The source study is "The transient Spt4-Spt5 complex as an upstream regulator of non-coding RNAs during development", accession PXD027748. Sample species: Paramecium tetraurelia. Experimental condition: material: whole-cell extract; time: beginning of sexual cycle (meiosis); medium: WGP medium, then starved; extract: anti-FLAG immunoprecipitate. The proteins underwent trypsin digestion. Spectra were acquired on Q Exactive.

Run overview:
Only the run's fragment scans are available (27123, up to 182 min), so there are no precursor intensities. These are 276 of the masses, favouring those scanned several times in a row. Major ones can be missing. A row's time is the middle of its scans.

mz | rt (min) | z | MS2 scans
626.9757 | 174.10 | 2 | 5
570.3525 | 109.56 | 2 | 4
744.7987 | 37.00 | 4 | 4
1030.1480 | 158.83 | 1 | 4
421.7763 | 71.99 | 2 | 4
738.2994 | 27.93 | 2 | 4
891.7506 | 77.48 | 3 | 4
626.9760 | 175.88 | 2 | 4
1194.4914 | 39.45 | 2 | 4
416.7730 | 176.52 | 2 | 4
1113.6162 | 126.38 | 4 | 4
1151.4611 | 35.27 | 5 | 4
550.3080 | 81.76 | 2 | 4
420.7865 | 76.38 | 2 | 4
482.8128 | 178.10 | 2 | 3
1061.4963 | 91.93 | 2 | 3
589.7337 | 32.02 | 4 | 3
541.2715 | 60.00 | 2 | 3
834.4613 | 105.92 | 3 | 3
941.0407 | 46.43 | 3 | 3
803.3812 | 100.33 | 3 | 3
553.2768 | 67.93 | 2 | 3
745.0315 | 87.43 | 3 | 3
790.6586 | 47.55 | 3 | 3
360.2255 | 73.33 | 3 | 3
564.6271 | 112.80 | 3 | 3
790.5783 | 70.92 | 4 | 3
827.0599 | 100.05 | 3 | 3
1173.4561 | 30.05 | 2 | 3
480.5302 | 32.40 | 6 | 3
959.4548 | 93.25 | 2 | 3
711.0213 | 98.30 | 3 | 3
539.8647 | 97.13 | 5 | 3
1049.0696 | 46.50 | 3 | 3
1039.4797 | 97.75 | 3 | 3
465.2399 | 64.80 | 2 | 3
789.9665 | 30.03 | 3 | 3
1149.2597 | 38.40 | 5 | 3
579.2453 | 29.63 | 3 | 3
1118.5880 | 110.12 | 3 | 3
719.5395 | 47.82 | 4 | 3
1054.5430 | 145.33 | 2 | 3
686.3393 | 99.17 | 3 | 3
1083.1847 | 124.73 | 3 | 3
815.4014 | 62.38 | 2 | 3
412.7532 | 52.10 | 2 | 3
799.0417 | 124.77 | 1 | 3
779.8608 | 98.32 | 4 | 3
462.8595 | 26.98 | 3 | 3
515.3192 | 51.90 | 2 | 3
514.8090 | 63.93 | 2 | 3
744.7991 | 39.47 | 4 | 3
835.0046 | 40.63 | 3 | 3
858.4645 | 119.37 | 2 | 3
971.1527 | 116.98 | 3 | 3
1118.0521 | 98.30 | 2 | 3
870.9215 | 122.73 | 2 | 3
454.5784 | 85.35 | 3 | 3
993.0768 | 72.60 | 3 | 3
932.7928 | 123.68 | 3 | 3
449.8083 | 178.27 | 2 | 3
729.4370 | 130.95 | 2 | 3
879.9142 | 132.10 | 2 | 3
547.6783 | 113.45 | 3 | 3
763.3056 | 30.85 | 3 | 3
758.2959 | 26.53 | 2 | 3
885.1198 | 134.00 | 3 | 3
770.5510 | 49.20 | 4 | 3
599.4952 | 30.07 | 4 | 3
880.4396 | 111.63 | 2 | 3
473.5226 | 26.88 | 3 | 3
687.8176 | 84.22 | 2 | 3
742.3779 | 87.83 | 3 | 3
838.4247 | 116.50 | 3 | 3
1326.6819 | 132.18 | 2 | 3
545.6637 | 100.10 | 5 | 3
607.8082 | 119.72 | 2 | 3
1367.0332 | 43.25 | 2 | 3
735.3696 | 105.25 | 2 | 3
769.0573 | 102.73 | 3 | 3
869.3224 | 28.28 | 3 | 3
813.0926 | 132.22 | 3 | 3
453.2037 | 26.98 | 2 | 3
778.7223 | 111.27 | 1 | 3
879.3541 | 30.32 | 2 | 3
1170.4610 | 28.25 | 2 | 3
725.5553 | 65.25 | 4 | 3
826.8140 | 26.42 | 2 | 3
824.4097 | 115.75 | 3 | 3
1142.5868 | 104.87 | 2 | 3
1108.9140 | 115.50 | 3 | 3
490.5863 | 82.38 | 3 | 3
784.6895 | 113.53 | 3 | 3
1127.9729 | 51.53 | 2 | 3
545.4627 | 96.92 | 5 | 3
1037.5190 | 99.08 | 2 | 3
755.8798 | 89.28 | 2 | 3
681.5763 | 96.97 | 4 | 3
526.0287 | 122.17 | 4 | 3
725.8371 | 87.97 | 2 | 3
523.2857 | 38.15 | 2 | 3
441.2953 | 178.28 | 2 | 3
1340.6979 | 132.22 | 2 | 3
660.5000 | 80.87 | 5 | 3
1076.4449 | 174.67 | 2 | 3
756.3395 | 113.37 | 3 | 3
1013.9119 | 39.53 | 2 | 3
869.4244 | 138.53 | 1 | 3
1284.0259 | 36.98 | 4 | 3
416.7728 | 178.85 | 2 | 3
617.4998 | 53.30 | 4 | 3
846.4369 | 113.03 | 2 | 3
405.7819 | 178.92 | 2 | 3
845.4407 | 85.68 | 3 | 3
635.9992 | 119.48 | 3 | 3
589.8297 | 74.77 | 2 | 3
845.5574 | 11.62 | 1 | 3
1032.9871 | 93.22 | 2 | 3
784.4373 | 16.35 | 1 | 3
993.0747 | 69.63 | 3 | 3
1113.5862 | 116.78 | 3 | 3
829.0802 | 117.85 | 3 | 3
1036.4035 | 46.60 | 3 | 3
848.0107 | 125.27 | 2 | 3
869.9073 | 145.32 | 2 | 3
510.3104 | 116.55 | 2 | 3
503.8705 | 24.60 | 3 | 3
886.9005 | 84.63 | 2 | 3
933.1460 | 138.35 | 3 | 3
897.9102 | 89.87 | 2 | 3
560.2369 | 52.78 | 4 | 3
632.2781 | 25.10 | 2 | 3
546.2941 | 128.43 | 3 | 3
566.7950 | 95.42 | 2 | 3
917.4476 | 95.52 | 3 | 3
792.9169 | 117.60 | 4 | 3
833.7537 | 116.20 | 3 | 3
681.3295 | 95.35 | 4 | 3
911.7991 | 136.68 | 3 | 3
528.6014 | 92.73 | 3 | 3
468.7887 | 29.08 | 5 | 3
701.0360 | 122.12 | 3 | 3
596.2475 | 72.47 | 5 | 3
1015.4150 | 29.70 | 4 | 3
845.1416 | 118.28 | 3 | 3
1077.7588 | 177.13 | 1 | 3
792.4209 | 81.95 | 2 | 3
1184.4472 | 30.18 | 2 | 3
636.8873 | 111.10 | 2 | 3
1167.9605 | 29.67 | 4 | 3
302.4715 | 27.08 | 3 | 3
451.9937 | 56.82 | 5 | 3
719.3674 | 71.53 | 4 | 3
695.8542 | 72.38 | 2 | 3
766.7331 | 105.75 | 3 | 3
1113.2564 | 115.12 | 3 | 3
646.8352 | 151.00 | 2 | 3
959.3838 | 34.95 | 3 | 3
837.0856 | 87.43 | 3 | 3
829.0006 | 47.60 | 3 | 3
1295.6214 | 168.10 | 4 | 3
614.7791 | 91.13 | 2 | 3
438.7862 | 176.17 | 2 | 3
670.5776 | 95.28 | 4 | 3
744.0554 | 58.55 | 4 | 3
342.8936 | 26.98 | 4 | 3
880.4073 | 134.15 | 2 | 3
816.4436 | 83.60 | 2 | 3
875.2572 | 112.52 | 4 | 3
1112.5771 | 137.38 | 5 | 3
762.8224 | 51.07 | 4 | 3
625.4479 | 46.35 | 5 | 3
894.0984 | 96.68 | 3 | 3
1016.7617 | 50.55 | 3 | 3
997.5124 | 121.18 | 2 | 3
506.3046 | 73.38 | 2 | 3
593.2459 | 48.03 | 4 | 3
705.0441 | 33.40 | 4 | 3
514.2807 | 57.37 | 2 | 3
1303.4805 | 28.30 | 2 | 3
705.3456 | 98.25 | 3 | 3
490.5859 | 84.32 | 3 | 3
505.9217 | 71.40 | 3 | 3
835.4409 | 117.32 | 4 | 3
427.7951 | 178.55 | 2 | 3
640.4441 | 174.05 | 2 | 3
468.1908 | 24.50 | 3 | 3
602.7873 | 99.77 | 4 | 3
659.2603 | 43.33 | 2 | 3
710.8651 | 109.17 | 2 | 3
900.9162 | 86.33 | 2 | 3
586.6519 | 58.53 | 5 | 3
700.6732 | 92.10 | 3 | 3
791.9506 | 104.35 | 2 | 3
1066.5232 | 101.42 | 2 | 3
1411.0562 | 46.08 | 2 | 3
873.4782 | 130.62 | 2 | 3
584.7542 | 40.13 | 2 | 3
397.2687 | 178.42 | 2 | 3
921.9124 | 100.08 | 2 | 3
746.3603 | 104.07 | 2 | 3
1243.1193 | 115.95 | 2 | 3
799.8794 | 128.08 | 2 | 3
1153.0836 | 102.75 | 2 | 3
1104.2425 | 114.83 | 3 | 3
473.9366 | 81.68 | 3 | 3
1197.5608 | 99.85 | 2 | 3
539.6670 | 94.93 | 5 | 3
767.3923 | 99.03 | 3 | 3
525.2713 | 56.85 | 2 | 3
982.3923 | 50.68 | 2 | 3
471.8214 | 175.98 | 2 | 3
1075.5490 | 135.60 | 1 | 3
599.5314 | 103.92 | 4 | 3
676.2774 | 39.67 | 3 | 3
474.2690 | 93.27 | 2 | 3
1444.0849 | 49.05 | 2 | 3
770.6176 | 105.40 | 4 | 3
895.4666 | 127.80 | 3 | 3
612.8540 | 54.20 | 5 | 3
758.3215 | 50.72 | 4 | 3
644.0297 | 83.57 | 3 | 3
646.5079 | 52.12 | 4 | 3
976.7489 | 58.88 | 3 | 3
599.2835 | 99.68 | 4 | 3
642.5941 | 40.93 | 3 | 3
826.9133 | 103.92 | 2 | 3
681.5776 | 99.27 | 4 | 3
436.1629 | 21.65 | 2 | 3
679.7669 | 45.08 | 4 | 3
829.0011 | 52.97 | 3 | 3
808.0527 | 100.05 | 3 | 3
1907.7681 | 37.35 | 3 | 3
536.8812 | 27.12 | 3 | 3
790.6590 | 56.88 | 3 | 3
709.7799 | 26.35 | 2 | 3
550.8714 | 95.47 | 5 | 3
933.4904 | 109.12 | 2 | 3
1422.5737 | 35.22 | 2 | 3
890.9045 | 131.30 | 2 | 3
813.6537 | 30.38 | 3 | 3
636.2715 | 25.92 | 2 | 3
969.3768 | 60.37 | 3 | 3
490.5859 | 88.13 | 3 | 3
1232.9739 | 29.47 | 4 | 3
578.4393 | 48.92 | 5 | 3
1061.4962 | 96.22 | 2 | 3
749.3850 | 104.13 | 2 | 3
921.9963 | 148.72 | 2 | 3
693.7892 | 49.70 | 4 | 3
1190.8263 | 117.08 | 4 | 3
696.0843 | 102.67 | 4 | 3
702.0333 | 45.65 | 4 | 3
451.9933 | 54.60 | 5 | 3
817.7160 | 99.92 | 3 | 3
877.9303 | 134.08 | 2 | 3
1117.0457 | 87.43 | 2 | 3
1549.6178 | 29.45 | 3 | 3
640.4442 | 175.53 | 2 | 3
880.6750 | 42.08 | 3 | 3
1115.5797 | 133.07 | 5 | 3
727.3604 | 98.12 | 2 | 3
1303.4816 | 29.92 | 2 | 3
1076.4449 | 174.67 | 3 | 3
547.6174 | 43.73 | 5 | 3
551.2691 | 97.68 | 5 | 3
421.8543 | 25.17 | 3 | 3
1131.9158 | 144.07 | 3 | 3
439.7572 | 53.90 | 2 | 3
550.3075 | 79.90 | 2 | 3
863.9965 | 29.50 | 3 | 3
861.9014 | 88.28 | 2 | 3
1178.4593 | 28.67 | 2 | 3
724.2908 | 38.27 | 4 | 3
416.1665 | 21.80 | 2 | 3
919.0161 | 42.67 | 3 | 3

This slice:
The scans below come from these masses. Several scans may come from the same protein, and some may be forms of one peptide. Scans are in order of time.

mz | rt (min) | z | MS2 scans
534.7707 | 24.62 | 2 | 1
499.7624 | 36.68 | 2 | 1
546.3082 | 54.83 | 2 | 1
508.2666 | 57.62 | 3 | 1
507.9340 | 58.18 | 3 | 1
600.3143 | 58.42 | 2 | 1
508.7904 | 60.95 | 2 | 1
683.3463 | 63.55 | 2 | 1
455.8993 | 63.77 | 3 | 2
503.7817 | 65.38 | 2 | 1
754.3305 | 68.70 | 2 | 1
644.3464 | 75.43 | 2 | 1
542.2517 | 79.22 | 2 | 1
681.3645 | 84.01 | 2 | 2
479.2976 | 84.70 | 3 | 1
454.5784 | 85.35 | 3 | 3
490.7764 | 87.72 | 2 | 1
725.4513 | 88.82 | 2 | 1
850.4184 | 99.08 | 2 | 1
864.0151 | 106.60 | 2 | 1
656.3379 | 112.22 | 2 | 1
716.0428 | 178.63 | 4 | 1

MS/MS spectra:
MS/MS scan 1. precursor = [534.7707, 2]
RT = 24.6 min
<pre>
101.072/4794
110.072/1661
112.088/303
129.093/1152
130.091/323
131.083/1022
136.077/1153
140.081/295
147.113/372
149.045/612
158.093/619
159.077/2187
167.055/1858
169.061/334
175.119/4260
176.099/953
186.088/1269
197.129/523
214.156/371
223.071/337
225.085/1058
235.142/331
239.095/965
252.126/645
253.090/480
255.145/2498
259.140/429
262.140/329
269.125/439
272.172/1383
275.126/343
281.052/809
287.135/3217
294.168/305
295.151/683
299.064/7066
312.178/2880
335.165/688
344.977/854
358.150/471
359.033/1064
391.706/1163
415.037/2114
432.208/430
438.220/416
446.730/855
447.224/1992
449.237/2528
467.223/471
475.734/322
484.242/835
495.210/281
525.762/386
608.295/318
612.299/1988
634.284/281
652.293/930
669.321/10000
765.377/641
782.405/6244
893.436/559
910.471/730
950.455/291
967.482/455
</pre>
Ion assignments: y1+ (175.119), y2+ (312.178), y3+ (449.237), y4+ (612.299), y5+ (669.321), y5++ (335.165), y6+ (782.405), y6++ (391.706), y7+ (910.471), y8+ (967.482), y8++ (484.242), b2+ (159.077), b3+ (287.135), y1-NH3+ (158.093), y2-H2O+ (294.168), y2-NH3+ (295.151), y3-NH3+ (432.208), y5-NH3+ (652.293), y6-NH3+ (765.377), y7-NH3+ (893.436), y7-NH3++ (447.224), y8-NH3+ (950.455), y8-NH3++ (475.734), b3-H2O+ (269.125), a2+ (131.083), a3+ (259.140), precursor-H2O++ (525.762), internal-GQ (186.088), internal-HH (275.126), internal-GYH (358.150), internal-GYHH (495.210), imm(Q) (101.072), imm(H) (110.072), imm(R-NH3) (112.088), imm(Y) (136.077)
Peptide: TGQLGYHHR (confidence 99%)

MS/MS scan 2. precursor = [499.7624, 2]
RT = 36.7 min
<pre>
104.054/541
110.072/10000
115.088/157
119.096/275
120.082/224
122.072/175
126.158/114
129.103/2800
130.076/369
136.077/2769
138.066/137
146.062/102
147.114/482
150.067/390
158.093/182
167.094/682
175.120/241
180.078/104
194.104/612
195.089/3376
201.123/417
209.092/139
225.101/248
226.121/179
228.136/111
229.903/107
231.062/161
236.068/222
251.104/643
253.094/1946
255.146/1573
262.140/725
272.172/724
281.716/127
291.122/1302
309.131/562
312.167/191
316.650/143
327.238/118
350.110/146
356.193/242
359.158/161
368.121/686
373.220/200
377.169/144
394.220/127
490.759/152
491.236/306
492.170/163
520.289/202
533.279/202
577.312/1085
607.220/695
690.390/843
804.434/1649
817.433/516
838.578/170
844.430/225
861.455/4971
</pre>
Ion assignments: y1+ (175.120), y2+ (272.172), y3+ (373.220), y4+ (520.289), y5+ (577.312), y6+ (690.390), y7+ (804.434), y8+ (861.455), b2+ (195.089), b3+ (309.131), y1-NH3+ (158.093), y2-NH3+ (255.146), y3-NH3+ (356.193), y8-NH3+ (844.430), b3-H2O+ (291.122), a2+ (167.094), precursor-H2O++ (490.759), internal-NL (228.136), imm(H) (110.072), imm(F) (120.082)
Peptide: HGNLGFTPR (confidence 99%)

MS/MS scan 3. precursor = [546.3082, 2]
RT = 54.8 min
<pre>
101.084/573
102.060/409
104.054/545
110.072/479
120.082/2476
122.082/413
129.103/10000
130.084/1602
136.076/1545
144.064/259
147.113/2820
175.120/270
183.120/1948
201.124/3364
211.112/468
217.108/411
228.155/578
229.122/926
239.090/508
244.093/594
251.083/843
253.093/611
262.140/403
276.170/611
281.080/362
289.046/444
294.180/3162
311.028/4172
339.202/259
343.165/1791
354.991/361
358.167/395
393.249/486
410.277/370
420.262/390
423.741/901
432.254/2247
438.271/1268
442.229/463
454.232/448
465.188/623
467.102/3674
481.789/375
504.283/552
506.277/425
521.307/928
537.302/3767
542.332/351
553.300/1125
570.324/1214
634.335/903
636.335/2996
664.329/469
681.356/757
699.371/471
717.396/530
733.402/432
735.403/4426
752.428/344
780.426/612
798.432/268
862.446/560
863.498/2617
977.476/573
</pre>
Ion assignments: y1+ (147.113), y2+ (294.180), y3+ (393.249), y4+ (521.307), y5+ (636.335), y6+ (735.403), y7+ (863.498), y7++ (432.254), y8++ (481.789), b2+ (229.122), b6+ (699.371), b7+ (798.432), y1-H2O+ (129.103), y1-NH3+ (130.084), y2-H2O+ (276.170), y4-NH3+ (504.283), y6-H2O+ (717.396), y7-NH3++ (423.741), b3-H2O+ (339.202), b4-H2O+ (438.271), b5-H2O+ (553.300), b6-H2O+ (681.356), b7-H2O+ (780.426), a2+ (201.124), precursor-H2O++ (537.302), internal-DQ (244.093), internal-VDQV (442.229), imm(F) (120.082)
Peptide: EVKVDQVFK (confidence 99%)

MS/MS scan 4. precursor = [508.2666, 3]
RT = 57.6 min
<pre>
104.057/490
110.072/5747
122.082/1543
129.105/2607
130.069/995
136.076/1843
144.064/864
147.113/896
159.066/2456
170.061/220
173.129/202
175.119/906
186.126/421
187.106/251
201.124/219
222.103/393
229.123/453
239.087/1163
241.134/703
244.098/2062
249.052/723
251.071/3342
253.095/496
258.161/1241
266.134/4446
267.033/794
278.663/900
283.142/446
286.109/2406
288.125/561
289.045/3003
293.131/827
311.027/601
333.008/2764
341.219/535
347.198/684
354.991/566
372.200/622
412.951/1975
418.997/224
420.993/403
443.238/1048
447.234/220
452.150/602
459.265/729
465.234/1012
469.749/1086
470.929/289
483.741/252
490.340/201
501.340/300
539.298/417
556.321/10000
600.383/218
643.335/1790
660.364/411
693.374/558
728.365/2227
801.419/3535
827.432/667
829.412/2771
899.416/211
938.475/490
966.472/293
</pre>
Ion assignments: y1+ (175.119), y4+ (459.265), y5+ (556.321), y5++ (278.663), y6+ (693.374), y6++ (347.198), b7+ (643.335), b8+ (829.412), b9+ (966.472), b9++ (483.741), y5-NH3+ (539.298), a8+ (801.419), a9+ (938.475), internal-PAN (283.142), imm(H) (110.072)
Peptide: RVGCIGGWHPANVR selected as M+1 (confidence 70%)

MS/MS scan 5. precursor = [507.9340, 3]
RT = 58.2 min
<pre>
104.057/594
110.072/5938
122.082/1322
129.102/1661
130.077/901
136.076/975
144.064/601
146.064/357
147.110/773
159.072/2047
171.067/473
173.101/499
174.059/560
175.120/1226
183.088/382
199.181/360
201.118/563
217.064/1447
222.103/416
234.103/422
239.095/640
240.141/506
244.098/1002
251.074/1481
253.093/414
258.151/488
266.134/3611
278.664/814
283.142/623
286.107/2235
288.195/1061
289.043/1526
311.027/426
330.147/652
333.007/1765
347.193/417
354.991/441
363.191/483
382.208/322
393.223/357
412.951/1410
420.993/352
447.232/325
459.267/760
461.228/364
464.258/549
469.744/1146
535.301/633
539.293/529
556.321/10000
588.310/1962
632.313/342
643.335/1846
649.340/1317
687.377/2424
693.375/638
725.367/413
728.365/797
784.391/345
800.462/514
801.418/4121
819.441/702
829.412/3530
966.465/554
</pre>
Ion assignments: y1+ (175.120), y4+ (459.267), y5+ (556.321), y5++ (278.664), y6+ (693.375), y6++ (347.193), b7+ (643.335), b8+ (829.412), b9+ (966.465), y5-NH3+ (539.293), a8+ (801.418), internal-PAN (283.142), internal-PANV (382.208), imm(H) (110.072)
Peptide: RVGCIGGWHPANVR (confidence 90%)

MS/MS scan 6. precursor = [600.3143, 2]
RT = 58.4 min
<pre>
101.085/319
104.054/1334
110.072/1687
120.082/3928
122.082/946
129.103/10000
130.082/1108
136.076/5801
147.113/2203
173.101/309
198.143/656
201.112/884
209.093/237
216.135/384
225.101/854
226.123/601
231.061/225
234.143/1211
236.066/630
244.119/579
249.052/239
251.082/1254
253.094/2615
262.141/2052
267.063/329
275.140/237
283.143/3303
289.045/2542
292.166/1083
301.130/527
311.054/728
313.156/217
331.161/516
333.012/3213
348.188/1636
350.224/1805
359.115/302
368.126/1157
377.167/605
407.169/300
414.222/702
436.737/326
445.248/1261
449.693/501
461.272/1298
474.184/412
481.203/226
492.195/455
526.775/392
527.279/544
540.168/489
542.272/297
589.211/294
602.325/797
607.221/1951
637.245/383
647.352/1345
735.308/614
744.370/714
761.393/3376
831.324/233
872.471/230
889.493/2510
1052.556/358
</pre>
Ion assignments: y1+ (147.113), y2+ (234.143), y3+ (348.188), y4+ (461.272), y5+ (647.352), y6+ (761.393), y7+ (889.493), y7++ (445.248), y8+ (1052.556), y8++ (526.775), y1-H2O+ (129.103), y2-H2O+ (216.135), y3-NH3+ (331.161), y6-NH3+ (744.370), y7-NH3+ (872.471), y7-NH3++ (436.737), a2+ (283.143), imm(F) (120.082), imm(Y) (136.076)
Peptide: FYKNWINSK (confidence 99%)

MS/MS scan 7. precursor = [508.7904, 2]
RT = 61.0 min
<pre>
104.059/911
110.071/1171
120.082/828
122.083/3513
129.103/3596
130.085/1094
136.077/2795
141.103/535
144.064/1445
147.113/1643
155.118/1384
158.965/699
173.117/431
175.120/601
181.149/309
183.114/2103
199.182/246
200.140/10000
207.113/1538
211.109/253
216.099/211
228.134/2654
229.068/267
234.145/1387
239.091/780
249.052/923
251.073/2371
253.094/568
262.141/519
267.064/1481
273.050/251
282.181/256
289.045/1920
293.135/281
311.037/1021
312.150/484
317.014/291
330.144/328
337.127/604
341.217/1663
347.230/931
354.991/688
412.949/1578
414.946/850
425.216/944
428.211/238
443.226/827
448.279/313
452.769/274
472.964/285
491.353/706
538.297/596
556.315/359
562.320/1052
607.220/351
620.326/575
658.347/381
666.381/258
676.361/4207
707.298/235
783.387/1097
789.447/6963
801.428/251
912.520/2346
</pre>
Ion assignments: y1+ (147.113), y2+ (234.145), y3+ (347.230), y4+ (448.279), y5+ (562.320), y6+ (676.361), y7+ (789.447), b2+ (228.134), b3+ (341.217), y1-H2O+ (129.103), y1-NH3+ (130.085), y6-H2O+ (658.347), b2-NH3+ (211.109), a2+ (200.140), internal-NT (216.099), internal-NNT (330.144), internal-LNNT (443.226)
Peptide: NLLNNTLSK (confidence 99%)

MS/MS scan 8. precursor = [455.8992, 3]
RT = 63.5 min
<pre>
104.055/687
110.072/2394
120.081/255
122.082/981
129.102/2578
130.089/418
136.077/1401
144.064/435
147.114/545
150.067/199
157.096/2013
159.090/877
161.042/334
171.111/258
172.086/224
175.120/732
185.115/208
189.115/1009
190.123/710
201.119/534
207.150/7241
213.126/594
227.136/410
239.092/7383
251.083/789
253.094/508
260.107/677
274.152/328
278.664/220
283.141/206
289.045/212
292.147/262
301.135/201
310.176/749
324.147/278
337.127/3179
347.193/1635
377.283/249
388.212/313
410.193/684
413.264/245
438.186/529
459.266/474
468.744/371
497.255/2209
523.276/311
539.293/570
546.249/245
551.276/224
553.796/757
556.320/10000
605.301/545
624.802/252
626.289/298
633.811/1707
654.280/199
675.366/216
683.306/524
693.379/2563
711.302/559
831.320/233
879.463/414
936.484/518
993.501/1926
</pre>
Relative to scan 5, the neutral mass is about 156.10 Da lighter. Recurring here: scan 5's y1+, y4+, y5+, y5++, y6+ and y6++.
Ion assignments: y1+ (175.120), y4+ (459.266), y5+ (556.320), y5++ (278.664), y6+ (693.379), y6++ (347.193), y7+ (879.463), y8+ (936.484), y8++ (468.744), y9+ (993.501), y9++ (497.255), y10++ (553.796), y11++ (605.301), y12++ (633.811), b2+ (157.096), b3+ (260.107), y5-NH3+ (539.293), a2+ (129.102), internal-PAN (283.141), internal-WH (324.147), internal-GGWH (438.186), imm(H) (110.072), imm(W) (159.090)
Peptide: VGCIGGWHPANVR (confidence 99%)

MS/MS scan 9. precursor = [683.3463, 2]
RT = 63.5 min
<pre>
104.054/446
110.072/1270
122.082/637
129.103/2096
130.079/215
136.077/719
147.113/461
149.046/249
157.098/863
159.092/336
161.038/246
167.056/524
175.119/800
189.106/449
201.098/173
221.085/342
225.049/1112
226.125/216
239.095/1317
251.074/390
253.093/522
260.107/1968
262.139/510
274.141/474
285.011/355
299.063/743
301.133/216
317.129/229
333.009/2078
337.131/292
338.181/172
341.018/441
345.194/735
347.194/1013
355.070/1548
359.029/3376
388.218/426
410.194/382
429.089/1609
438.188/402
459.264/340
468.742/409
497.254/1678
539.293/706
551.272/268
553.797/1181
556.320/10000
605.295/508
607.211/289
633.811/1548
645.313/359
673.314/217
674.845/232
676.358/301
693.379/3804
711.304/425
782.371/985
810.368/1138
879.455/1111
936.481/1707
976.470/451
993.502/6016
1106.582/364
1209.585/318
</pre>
The same neutral mass as scan 8, at another charge and at about the same time. Recurring here: that scan's y7+, y8+, y8++, y9+, y9++, y10++, y11++ and y12++.
Ion assignments: y1+ (175.119), y4+ (459.264), y5+ (556.320), y6+ (693.379), y6++ (347.194), y7+ (879.455), y8+ (936.481), y8++ (468.742), y9+ (993.502), y9++ (497.254), y10+ (1106.582), y10++ (553.797), y11+ (1209.585), y11++ (605.295), y12++ (633.811), b2+ (157.098), b3+ (260.107), b7+ (673.314), b8+ (810.368), y5-NH3+ (539.293), y6-NH3+ (676.358), y9-NH3+ (976.470), a2+ (129.103), a7+ (645.313), a8+ (782.371), precursor-NH3++ (674.845), internal-GC (161.038), internal-GGWH (438.188), imm(H) (110.072), imm(W) (159.092)
Peptide: VGCIGGWHPANVR (confidence 99%)

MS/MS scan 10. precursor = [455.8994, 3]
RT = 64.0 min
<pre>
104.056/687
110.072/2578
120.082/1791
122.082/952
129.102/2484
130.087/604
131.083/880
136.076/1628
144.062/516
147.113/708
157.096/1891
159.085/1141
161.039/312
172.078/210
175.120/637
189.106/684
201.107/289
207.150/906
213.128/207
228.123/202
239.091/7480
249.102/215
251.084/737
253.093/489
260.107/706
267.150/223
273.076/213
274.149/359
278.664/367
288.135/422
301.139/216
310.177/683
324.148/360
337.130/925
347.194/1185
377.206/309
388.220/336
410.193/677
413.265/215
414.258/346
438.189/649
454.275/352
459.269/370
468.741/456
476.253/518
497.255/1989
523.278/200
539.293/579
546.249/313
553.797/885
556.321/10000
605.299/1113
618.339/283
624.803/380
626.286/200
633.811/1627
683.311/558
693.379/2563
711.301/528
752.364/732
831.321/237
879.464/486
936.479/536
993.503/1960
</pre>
The same precursor as scan 8. Recurring here: that scan's y7+, y8+, y8++, y9+, y9++, y10++, y11++ and y12++.
Ion assignments: y1+ (175.120), y4+ (459.269), y5+ (556.321), y5++ (278.664), y6+ (693.379), y6++ (347.194), y7+ (879.464), y8+ (936.479), y8++ (468.741), y9+ (993.503), y9++ (497.255), y10++ (553.797), y11++ (605.299), y12++ (633.811), b2+ (157.096), b3+ (260.107), y5-NH3+ (539.293), a2+ (129.102), internal-GC (161.039), internal-WH (324.148), internal-GGWH (438.189), imm(H) (110.072)
Peptide: VGCIGGWHPANVR (confidence 99%)

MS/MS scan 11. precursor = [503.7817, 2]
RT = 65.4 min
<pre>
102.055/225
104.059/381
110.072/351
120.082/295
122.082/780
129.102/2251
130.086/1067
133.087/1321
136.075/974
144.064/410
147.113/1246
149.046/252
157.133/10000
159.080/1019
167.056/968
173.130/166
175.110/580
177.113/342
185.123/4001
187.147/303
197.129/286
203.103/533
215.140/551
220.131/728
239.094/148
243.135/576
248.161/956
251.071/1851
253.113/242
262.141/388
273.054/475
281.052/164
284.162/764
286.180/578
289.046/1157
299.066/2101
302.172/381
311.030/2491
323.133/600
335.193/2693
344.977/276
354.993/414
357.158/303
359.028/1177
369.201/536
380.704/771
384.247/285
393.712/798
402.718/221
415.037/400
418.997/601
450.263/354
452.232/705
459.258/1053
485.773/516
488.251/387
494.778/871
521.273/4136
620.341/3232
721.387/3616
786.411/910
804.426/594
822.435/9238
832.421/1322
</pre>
Ion assignments: y1+ (147.113), y2+ (248.161), y3+ (335.193), y4+ (521.273), y5+ (620.341), y6+ (721.387), y7+ (822.435), b3+ (286.180), y1-H2O+ (129.102), y1-NH3+ (130.086), y7-H2O+ (804.426), y7-H2O++ (402.718), y8-H2O++ (459.258), a2+ (157.133), precursor-H2O++ (494.778), internal-TT-CO (175.110), internal-LT-H2O (197.129), internal-TT (203.103), internal-LT (215.140), internal-TTV-H2O (284.162), internal-TTV (302.172), internal-TTVW (488.251)
Peptide: ALTTVWSTK (confidence 99%)

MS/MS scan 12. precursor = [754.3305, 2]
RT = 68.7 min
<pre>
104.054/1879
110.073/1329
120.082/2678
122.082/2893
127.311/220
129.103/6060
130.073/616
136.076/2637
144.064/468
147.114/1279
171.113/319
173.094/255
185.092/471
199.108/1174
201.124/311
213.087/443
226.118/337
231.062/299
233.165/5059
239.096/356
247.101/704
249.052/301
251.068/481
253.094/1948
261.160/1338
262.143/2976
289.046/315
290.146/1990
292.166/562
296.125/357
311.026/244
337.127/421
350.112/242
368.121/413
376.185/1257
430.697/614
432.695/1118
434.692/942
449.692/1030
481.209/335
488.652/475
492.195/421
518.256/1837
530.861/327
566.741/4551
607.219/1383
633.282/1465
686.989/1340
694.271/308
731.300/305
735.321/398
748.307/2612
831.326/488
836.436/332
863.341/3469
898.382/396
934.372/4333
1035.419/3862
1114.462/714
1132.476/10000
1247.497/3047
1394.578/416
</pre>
Ion assignments: y2+ (290.146), y4+ (518.256), y5+ (633.282), y6+ (748.307), y7+ (863.341), y8+ (934.372), y9+ (1035.419), y10+ (1132.476), y10++ (566.741), y11+ (1247.497), y12+ (1394.578), b2+ (261.160), b3+ (376.185), y10-H2O+ (1114.462), a2+ (233.165), internal-PT-CO (171.113), internal-DP-CO (185.092), internal-PT (199.108), internal-DP (213.087), internal-DD (231.062), imm(F) (120.082)
Peptide: IFDPTADDDLDRD (confidence 99%)

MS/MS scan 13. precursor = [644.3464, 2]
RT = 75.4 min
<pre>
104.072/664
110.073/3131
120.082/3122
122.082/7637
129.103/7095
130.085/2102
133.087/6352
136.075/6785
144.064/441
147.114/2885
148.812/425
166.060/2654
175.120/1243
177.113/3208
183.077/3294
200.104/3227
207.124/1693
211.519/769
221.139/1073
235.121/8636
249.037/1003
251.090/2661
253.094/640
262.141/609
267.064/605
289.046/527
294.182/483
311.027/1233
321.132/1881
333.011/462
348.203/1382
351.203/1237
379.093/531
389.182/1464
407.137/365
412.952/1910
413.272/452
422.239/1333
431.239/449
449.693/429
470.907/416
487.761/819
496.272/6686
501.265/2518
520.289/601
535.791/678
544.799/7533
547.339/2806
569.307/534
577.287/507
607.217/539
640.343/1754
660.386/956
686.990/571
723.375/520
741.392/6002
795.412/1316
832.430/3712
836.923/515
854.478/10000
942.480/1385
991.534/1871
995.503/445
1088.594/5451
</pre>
Ion assignments: y1+ (147.114), y2+ (294.182), y3+ (351.203), y4+ (422.239), y5+ (569.307), y6+ (640.343), y7+ (741.392), y8+ (854.478), y9+ (991.534), y9++ (496.272), y10+ (1088.594), y10++ (544.799), b2+ (200.104), y1-H2O+ (129.103), y1-NH3+ (130.085), y7-H2O+ (723.375), y9-NH3++ (487.761), y10-H2O++ (535.791), b2-NH3+ (183.077), internal-PH-CO (207.124), internal-PH (235.121), internal-PHL (348.203), internal-PHLTA (520.289), imm(H) (110.073), imm(F) (120.082)
Peptide: AQPHLTAFAGFK (confidence 99%)

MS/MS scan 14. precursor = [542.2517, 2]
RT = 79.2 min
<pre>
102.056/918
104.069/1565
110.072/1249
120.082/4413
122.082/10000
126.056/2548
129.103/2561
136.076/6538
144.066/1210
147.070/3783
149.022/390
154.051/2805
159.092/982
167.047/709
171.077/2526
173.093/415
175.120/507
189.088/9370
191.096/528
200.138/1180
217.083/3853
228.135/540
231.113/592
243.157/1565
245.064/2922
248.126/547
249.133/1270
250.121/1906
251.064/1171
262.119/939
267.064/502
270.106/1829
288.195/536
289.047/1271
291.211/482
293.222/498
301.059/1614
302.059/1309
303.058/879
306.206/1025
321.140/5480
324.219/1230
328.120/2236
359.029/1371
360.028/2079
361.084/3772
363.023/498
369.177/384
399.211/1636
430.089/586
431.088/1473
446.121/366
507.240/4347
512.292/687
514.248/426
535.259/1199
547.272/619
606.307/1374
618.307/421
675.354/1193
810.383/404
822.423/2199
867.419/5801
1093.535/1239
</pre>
Ion assignments: y2+ (250.121), y4+ (507.240), y5+ (606.307), y8+ (867.419), b2+ (217.083), y1-H2O+ (129.103), a2+ (189.088), internal-GGF (262.119), imm(E) (102.056), imm(F) (120.082), imm(W) (159.092)
Peptide: SEGGFVWACK (confidence 98%)

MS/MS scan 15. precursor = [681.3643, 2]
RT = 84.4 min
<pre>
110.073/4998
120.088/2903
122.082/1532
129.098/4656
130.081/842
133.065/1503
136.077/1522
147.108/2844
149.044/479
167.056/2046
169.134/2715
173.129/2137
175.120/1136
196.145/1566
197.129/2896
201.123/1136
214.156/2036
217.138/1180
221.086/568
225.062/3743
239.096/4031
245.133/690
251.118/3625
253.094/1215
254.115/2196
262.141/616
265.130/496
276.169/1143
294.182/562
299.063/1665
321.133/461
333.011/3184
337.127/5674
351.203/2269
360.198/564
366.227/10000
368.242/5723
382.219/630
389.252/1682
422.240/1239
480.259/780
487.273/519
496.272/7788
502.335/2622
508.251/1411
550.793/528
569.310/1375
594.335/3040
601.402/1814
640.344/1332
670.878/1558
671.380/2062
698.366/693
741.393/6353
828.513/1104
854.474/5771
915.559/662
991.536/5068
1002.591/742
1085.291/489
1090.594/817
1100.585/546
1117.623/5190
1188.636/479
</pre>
Ion assignments: y2+ (294.182), y3+ (351.203), y4+ (422.240), y5+ (569.310), y6+ (640.344), y7+ (741.393), y8+ (854.474), y9+ (991.536), y9++ (496.272), y11++ (594.335), b5+ (508.251), y2-H2O+ (276.169), b3-H2O+ (254.115), a5+ (480.259), imm(H) (110.073)
Peptide: SSPVHLTAFAGFK (confidence 99%)

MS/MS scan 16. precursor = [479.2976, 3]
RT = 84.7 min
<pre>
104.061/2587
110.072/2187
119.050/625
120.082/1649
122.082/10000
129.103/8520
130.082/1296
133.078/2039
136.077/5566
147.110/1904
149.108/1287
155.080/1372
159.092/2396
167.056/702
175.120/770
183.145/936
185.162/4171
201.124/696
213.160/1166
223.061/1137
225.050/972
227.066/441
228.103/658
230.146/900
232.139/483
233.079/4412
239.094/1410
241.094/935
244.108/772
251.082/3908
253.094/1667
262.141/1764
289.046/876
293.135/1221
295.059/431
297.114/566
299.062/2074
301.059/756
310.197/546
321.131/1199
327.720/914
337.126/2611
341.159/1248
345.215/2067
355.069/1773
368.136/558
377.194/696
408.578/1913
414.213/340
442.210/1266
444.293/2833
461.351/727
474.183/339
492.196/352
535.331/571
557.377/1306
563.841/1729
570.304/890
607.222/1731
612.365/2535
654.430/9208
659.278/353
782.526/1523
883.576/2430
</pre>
Ion assignments: y1+ (175.120), y2+ (232.139), y4+ (444.293), y5+ (557.377), y6+ (654.430), y6++ (327.720), y7+ (782.526), y8+ (883.576), y9++ (535.331), y10++ (563.841), y11++ (612.365), y11+++ (408.578), b2+ (213.160), a2+ (185.162), internal-PGW (341.159), internal-PGWT (442.210), internal-PGWTK (570.304), imm(W) (159.092)
Peptide: LVPGWTKPIVIGR (confidence 99%)

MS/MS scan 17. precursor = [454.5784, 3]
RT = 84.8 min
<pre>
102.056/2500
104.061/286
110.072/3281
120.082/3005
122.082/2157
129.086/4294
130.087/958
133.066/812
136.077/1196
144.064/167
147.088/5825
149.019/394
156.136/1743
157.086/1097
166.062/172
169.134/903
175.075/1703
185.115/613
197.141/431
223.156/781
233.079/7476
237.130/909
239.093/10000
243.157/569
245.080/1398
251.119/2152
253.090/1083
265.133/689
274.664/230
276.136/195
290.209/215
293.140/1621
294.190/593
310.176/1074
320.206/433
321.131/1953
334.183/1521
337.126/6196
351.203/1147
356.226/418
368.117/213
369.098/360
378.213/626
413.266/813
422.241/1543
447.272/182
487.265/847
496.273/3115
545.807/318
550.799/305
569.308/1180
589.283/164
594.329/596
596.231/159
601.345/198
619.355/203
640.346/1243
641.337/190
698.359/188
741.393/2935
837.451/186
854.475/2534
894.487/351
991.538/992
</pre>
The same neutral mass as scan 15, in a different charge state and at about the same time. Recurring here: that scan's y4+, y5+, y6+, y7+, y8+, y9+, y9++ and y11++.
Ion assignments: y3+ (351.203), y4+ (422.241), y5+ (569.308), y6+ (640.346), y7+ (741.393), y8+ (854.475), y9+ (991.538), y9++ (496.273), y10++ (545.807), y11++ (594.329), y1-NH3+ (130.087), y8-NH3+ (837.451), y9-H2O++ (487.265), internal-FAG (276.136), internal-PVHL (447.272), internal-PVHLTA (619.355), imm(H) (110.072), imm(F) (120.082)
Peptide: SSPVHLTAFAGFK (confidence 99%)

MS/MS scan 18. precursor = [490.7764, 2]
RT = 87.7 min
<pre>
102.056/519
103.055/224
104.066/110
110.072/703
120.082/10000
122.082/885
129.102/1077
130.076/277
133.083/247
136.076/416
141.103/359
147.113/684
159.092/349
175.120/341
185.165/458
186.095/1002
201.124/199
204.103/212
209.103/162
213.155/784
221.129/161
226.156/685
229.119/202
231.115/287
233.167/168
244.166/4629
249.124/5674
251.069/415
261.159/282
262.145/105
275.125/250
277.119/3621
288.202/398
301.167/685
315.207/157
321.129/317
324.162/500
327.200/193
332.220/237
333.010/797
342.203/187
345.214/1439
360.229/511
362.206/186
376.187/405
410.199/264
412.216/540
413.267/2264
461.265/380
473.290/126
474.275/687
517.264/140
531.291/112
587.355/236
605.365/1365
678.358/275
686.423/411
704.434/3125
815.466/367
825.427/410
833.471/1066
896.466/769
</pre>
Ion assignments: y1+ (147.113), y2+ (244.166), y3+ (345.214), y5+ (605.365), y6+ (704.434), y7+ (833.471), b2+ (277.119), b3+ (376.187), y1-H2O+ (129.102), y2-H2O+ (226.156), y3-H2O+ (327.200), y4-H2O+ (474.275), y5-H2O+ (587.355), y6-H2O+ (686.423), y7-H2O+ (815.466), a2+ (249.124), internal-EV-CO (201.124), internal-EV (229.119), internal-LF-CO (233.167), internal-LF (261.159), internal-EVL (342.203), internal-VLF (360.229), internal-LFT (362.206), imm(E) (102.056), imm(F) (120.082)
Peptide: FEVLFTPK (confidence 99%)
Another precursor seems to contribute: IWHHAFFNELR (3+, m/z 490.59): y1+ (175.120), y2+ (288.202), y4+ (531.291), y5+ (678.358), y6+ (825.427), y7+ (896.466)

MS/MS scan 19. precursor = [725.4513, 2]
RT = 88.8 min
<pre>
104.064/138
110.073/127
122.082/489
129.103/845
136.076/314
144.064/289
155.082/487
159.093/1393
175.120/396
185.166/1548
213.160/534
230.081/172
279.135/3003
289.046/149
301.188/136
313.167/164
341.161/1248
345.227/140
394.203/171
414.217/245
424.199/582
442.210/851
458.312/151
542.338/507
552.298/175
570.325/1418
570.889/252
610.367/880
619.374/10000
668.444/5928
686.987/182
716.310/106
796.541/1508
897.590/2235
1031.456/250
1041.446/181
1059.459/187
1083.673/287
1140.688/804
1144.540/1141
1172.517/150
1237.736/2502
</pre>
Ion assignments: y1+ (175.120), y3+ (345.227), y4+ (458.312), y6+ (668.444), y7+ (796.541), y8+ (897.590), y9+ (1083.673), y9++ (542.338), y10+ (1140.688), y11+ (1237.736), y11++ (619.374), b2+ (213.160), y11-H2O++ (610.367), a2+ (185.166), internal-PG (155.082), internal-PGW (341.161), internal-PGWT (442.210), imm(W) (159.093)
Peptide: LVPGWTKPIIIGR (confidence 99%)

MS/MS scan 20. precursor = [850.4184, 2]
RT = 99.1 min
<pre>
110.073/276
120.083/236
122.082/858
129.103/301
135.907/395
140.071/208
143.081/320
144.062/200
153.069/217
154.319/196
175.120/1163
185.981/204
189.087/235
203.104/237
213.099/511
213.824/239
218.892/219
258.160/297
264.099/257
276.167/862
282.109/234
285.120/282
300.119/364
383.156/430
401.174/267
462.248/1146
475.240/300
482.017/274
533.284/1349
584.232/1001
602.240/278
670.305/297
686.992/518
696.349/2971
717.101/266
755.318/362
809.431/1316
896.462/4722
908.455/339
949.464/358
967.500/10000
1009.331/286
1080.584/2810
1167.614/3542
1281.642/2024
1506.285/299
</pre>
Ion assignments: y1+ (175.120), y2+ (276.167), y3+ (462.248), y4+ (533.284), y5+ (696.349), y6+ (809.431), y7+ (896.462), y8+ (967.500), y9+ (1080.584), y10+ (1167.614), y2-H2O+ (258.160), b3-H2O+ (300.119), b6-H2O+ (602.240), a2+ (203.104), internal-TS (189.087)
Peptide: ETSTNSIASIYAWTR (confidence 99%)

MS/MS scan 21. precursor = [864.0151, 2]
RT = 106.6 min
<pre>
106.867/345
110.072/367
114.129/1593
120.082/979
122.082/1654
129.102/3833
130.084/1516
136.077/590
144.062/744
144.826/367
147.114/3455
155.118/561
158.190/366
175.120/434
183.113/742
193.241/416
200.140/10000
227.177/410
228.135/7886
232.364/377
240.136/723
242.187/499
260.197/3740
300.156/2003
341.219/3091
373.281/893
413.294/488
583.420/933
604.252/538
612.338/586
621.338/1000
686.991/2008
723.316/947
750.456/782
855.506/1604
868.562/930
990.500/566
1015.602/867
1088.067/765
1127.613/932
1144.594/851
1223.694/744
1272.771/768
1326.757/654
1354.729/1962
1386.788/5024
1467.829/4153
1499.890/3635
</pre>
Ion assignments: y1+ (147.114), y2+ (260.197), y3+ (373.281), y5+ (583.420), y7+ (868.562), y11+ (1272.771), y12+ (1386.788), y13+ (1499.890), y13++ (750.456), b2+ (228.135), b3+ (341.219), b10+ (1144.594), b11++ (621.338), b12+ (1354.729), b13+ (1467.829), y1-H2O+ (129.102), y1-NH3+ (130.084), y2-H2O+ (242.187), b11-H2O++ (612.338), a2+ (200.140), a12+ (1326.757), precursor-NH3++ (855.506), internal-IL (227.177), imm(F) (120.082)
Peptide: NILNGTVFREPILIK (confidence 75%); else NILNGTVFREPIIIK (confidence 25%)

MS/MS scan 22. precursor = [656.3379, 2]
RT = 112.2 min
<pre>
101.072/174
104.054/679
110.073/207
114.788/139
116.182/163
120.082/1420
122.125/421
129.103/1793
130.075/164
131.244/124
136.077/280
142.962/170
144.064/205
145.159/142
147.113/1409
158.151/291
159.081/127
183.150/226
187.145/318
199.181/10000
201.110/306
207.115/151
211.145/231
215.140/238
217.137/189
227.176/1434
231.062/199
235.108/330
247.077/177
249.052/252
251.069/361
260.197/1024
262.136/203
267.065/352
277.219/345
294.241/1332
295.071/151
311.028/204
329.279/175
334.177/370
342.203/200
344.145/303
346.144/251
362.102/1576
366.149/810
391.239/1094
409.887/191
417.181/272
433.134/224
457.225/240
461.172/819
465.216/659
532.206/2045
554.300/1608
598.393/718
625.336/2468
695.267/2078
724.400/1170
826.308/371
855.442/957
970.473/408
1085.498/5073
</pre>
Ion assignments: y1+ (147.113), y2+ (260.197), y3+ (391.239), y4+ (554.300), y5+ (625.336), y6+ (724.400), y7+ (855.442), y8+ (970.473), y9+ (1085.498), b2+ (227.176), b3+ (342.203), b4+ (457.225), y1-H2O+ (129.103), a2+ (199.181), internal-AY-CO (207.115), internal-DD (231.062), internal-AY (235.108), internal-DM (247.077), internal-VAY (334.177), internal-IDD (344.145), internal-DMV (346.144), internal-DDM (362.102), internal-AYM (366.149), internal-DMVA (417.181), internal-DDMV (461.172), internal-MVAY (465.216), imm(M) (104.054), imm(Y) (136.077)
Peptide: LIDDMVAYMIK (confidence 99%)

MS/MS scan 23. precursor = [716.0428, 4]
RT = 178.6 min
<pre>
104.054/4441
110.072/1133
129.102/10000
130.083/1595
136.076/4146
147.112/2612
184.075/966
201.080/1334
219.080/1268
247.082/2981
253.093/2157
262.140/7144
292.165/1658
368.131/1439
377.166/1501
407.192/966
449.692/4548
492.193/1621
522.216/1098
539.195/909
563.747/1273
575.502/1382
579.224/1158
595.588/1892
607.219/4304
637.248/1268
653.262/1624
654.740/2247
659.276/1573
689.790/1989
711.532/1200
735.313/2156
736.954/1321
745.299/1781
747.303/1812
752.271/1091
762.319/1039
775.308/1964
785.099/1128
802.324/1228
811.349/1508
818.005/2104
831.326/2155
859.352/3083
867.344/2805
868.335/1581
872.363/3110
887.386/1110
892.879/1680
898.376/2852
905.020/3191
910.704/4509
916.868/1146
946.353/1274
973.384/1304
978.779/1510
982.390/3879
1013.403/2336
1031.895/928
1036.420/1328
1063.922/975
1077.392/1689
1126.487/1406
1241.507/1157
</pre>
Ion assignments: none made
Peptide: unidentified

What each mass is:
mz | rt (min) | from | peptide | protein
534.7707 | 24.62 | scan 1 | TGQLGYHHR | Chromosome undetermined scaffold_10, whole genome shotgun sequence (A0BCG4)
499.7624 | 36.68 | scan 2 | HGNLGFTPR | Chromosome undetermined scaffold_10, whole genome shotgun sequence (A0BCG4)
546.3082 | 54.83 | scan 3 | EVKVDQVFK | Chromosome undetermined scaffold_10, whole genome shotgun sequence (A0BCG4)
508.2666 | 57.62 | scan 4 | RVGCIGGWHPANVR selected as M+1 (uncertain) | Chromosome undetermined scaffold_10, whole genome shotgun sequence (A0BCG4), if the peptide is right
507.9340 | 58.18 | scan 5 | RVGCIGGWHPANVR | Chromosome undetermined scaffold_10, whole genome shotgun sequence (A0BCG4)
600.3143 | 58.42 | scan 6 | FYKNWINSK | Chromosome undetermined scaffold_10, whole genome shotgun sequence (A0BCG4)
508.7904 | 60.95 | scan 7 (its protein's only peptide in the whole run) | NLLNNTLSK | NADH dehydrogenase [ubiquinone] 1 beta subcomplex subunit 7 (A0D0K4) (rests on one peptide)
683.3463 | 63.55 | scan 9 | VGCIGGWHPANVR | Chromosome undetermined scaffold_10, whole genome shotgun sequence (A0BCG4)
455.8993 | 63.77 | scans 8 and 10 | VGCIGGWHPANVR | Chromosome undetermined scaffold_10, whole genome shotgun sequence (A0BCG4)
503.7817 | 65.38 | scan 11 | ALTTVWSTK | Chromosome undetermined scaffold_10, whole genome shotgun sequence (A0BCG4)
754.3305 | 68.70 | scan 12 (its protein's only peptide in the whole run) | IFDPTADDDLDRD | Mitogen-activated protein kinase (A0CZW3) (rests on one peptide)
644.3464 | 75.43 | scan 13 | AQPHLTAFAGFK | a variant or close relative of Chromosome undetermined scaffold_10, whole genome shotgun sequence (A0BCG4)
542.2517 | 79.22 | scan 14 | SEGGFVWACK | Isocitrate dehydrogenase [NADP] (A0BKT3)
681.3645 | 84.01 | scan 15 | SSPVHLTAFAGFK | Chromosome undetermined scaffold_10, whole genome shotgun sequence (A0BCG4)
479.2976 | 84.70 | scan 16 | LVPGWTKPIVIGR | Isocitrate dehydrogenase [NADP] (A0BKT3)
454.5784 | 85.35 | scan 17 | SSPVHLTAFAGFK | Chromosome undetermined scaffold_10, whole genome shotgun sequence (A0BCG4)
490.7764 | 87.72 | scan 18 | FEVLFTPK | Isocitrate dehydrogenase [NADP] (A0BKT3)
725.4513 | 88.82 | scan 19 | LVPGWTKPIIIGR | a variant or close relative of Isocitrate dehydrogenase [NADP] (A0BKT3)
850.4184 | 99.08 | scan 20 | ETSTNSIASIYAWTR | Isocitrate dehydrogenase [NADP] (A0BKT3)
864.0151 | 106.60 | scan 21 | NILNGTVFREPILIK (I or L uncertain) | Isocitrate dehydrogenase [NADP] (A0BKT3)
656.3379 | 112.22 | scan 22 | LIDDMVAYMIK | Isocitrate dehydrogenase [NADP] (A0BKT3)
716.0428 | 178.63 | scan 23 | not assigned | -

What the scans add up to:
- Scans 1, 2, 3, 5, 6, 8, 9, 10, 11, 13, 15 and 17: 9 peptides of Chromosome undetermined scaffold_10, whole genome shotgun sequence (GSPATT00004325001, A0BCG4) or of its close relatives. Scan 4 may belong here too.
- Scans 14, 16, 18, 19, 20, 21 and 22: 7 peptides of Isocitrate dehydrogenase [NADP] (GSPATT00029781001, A0BKT3) or of its close relatives.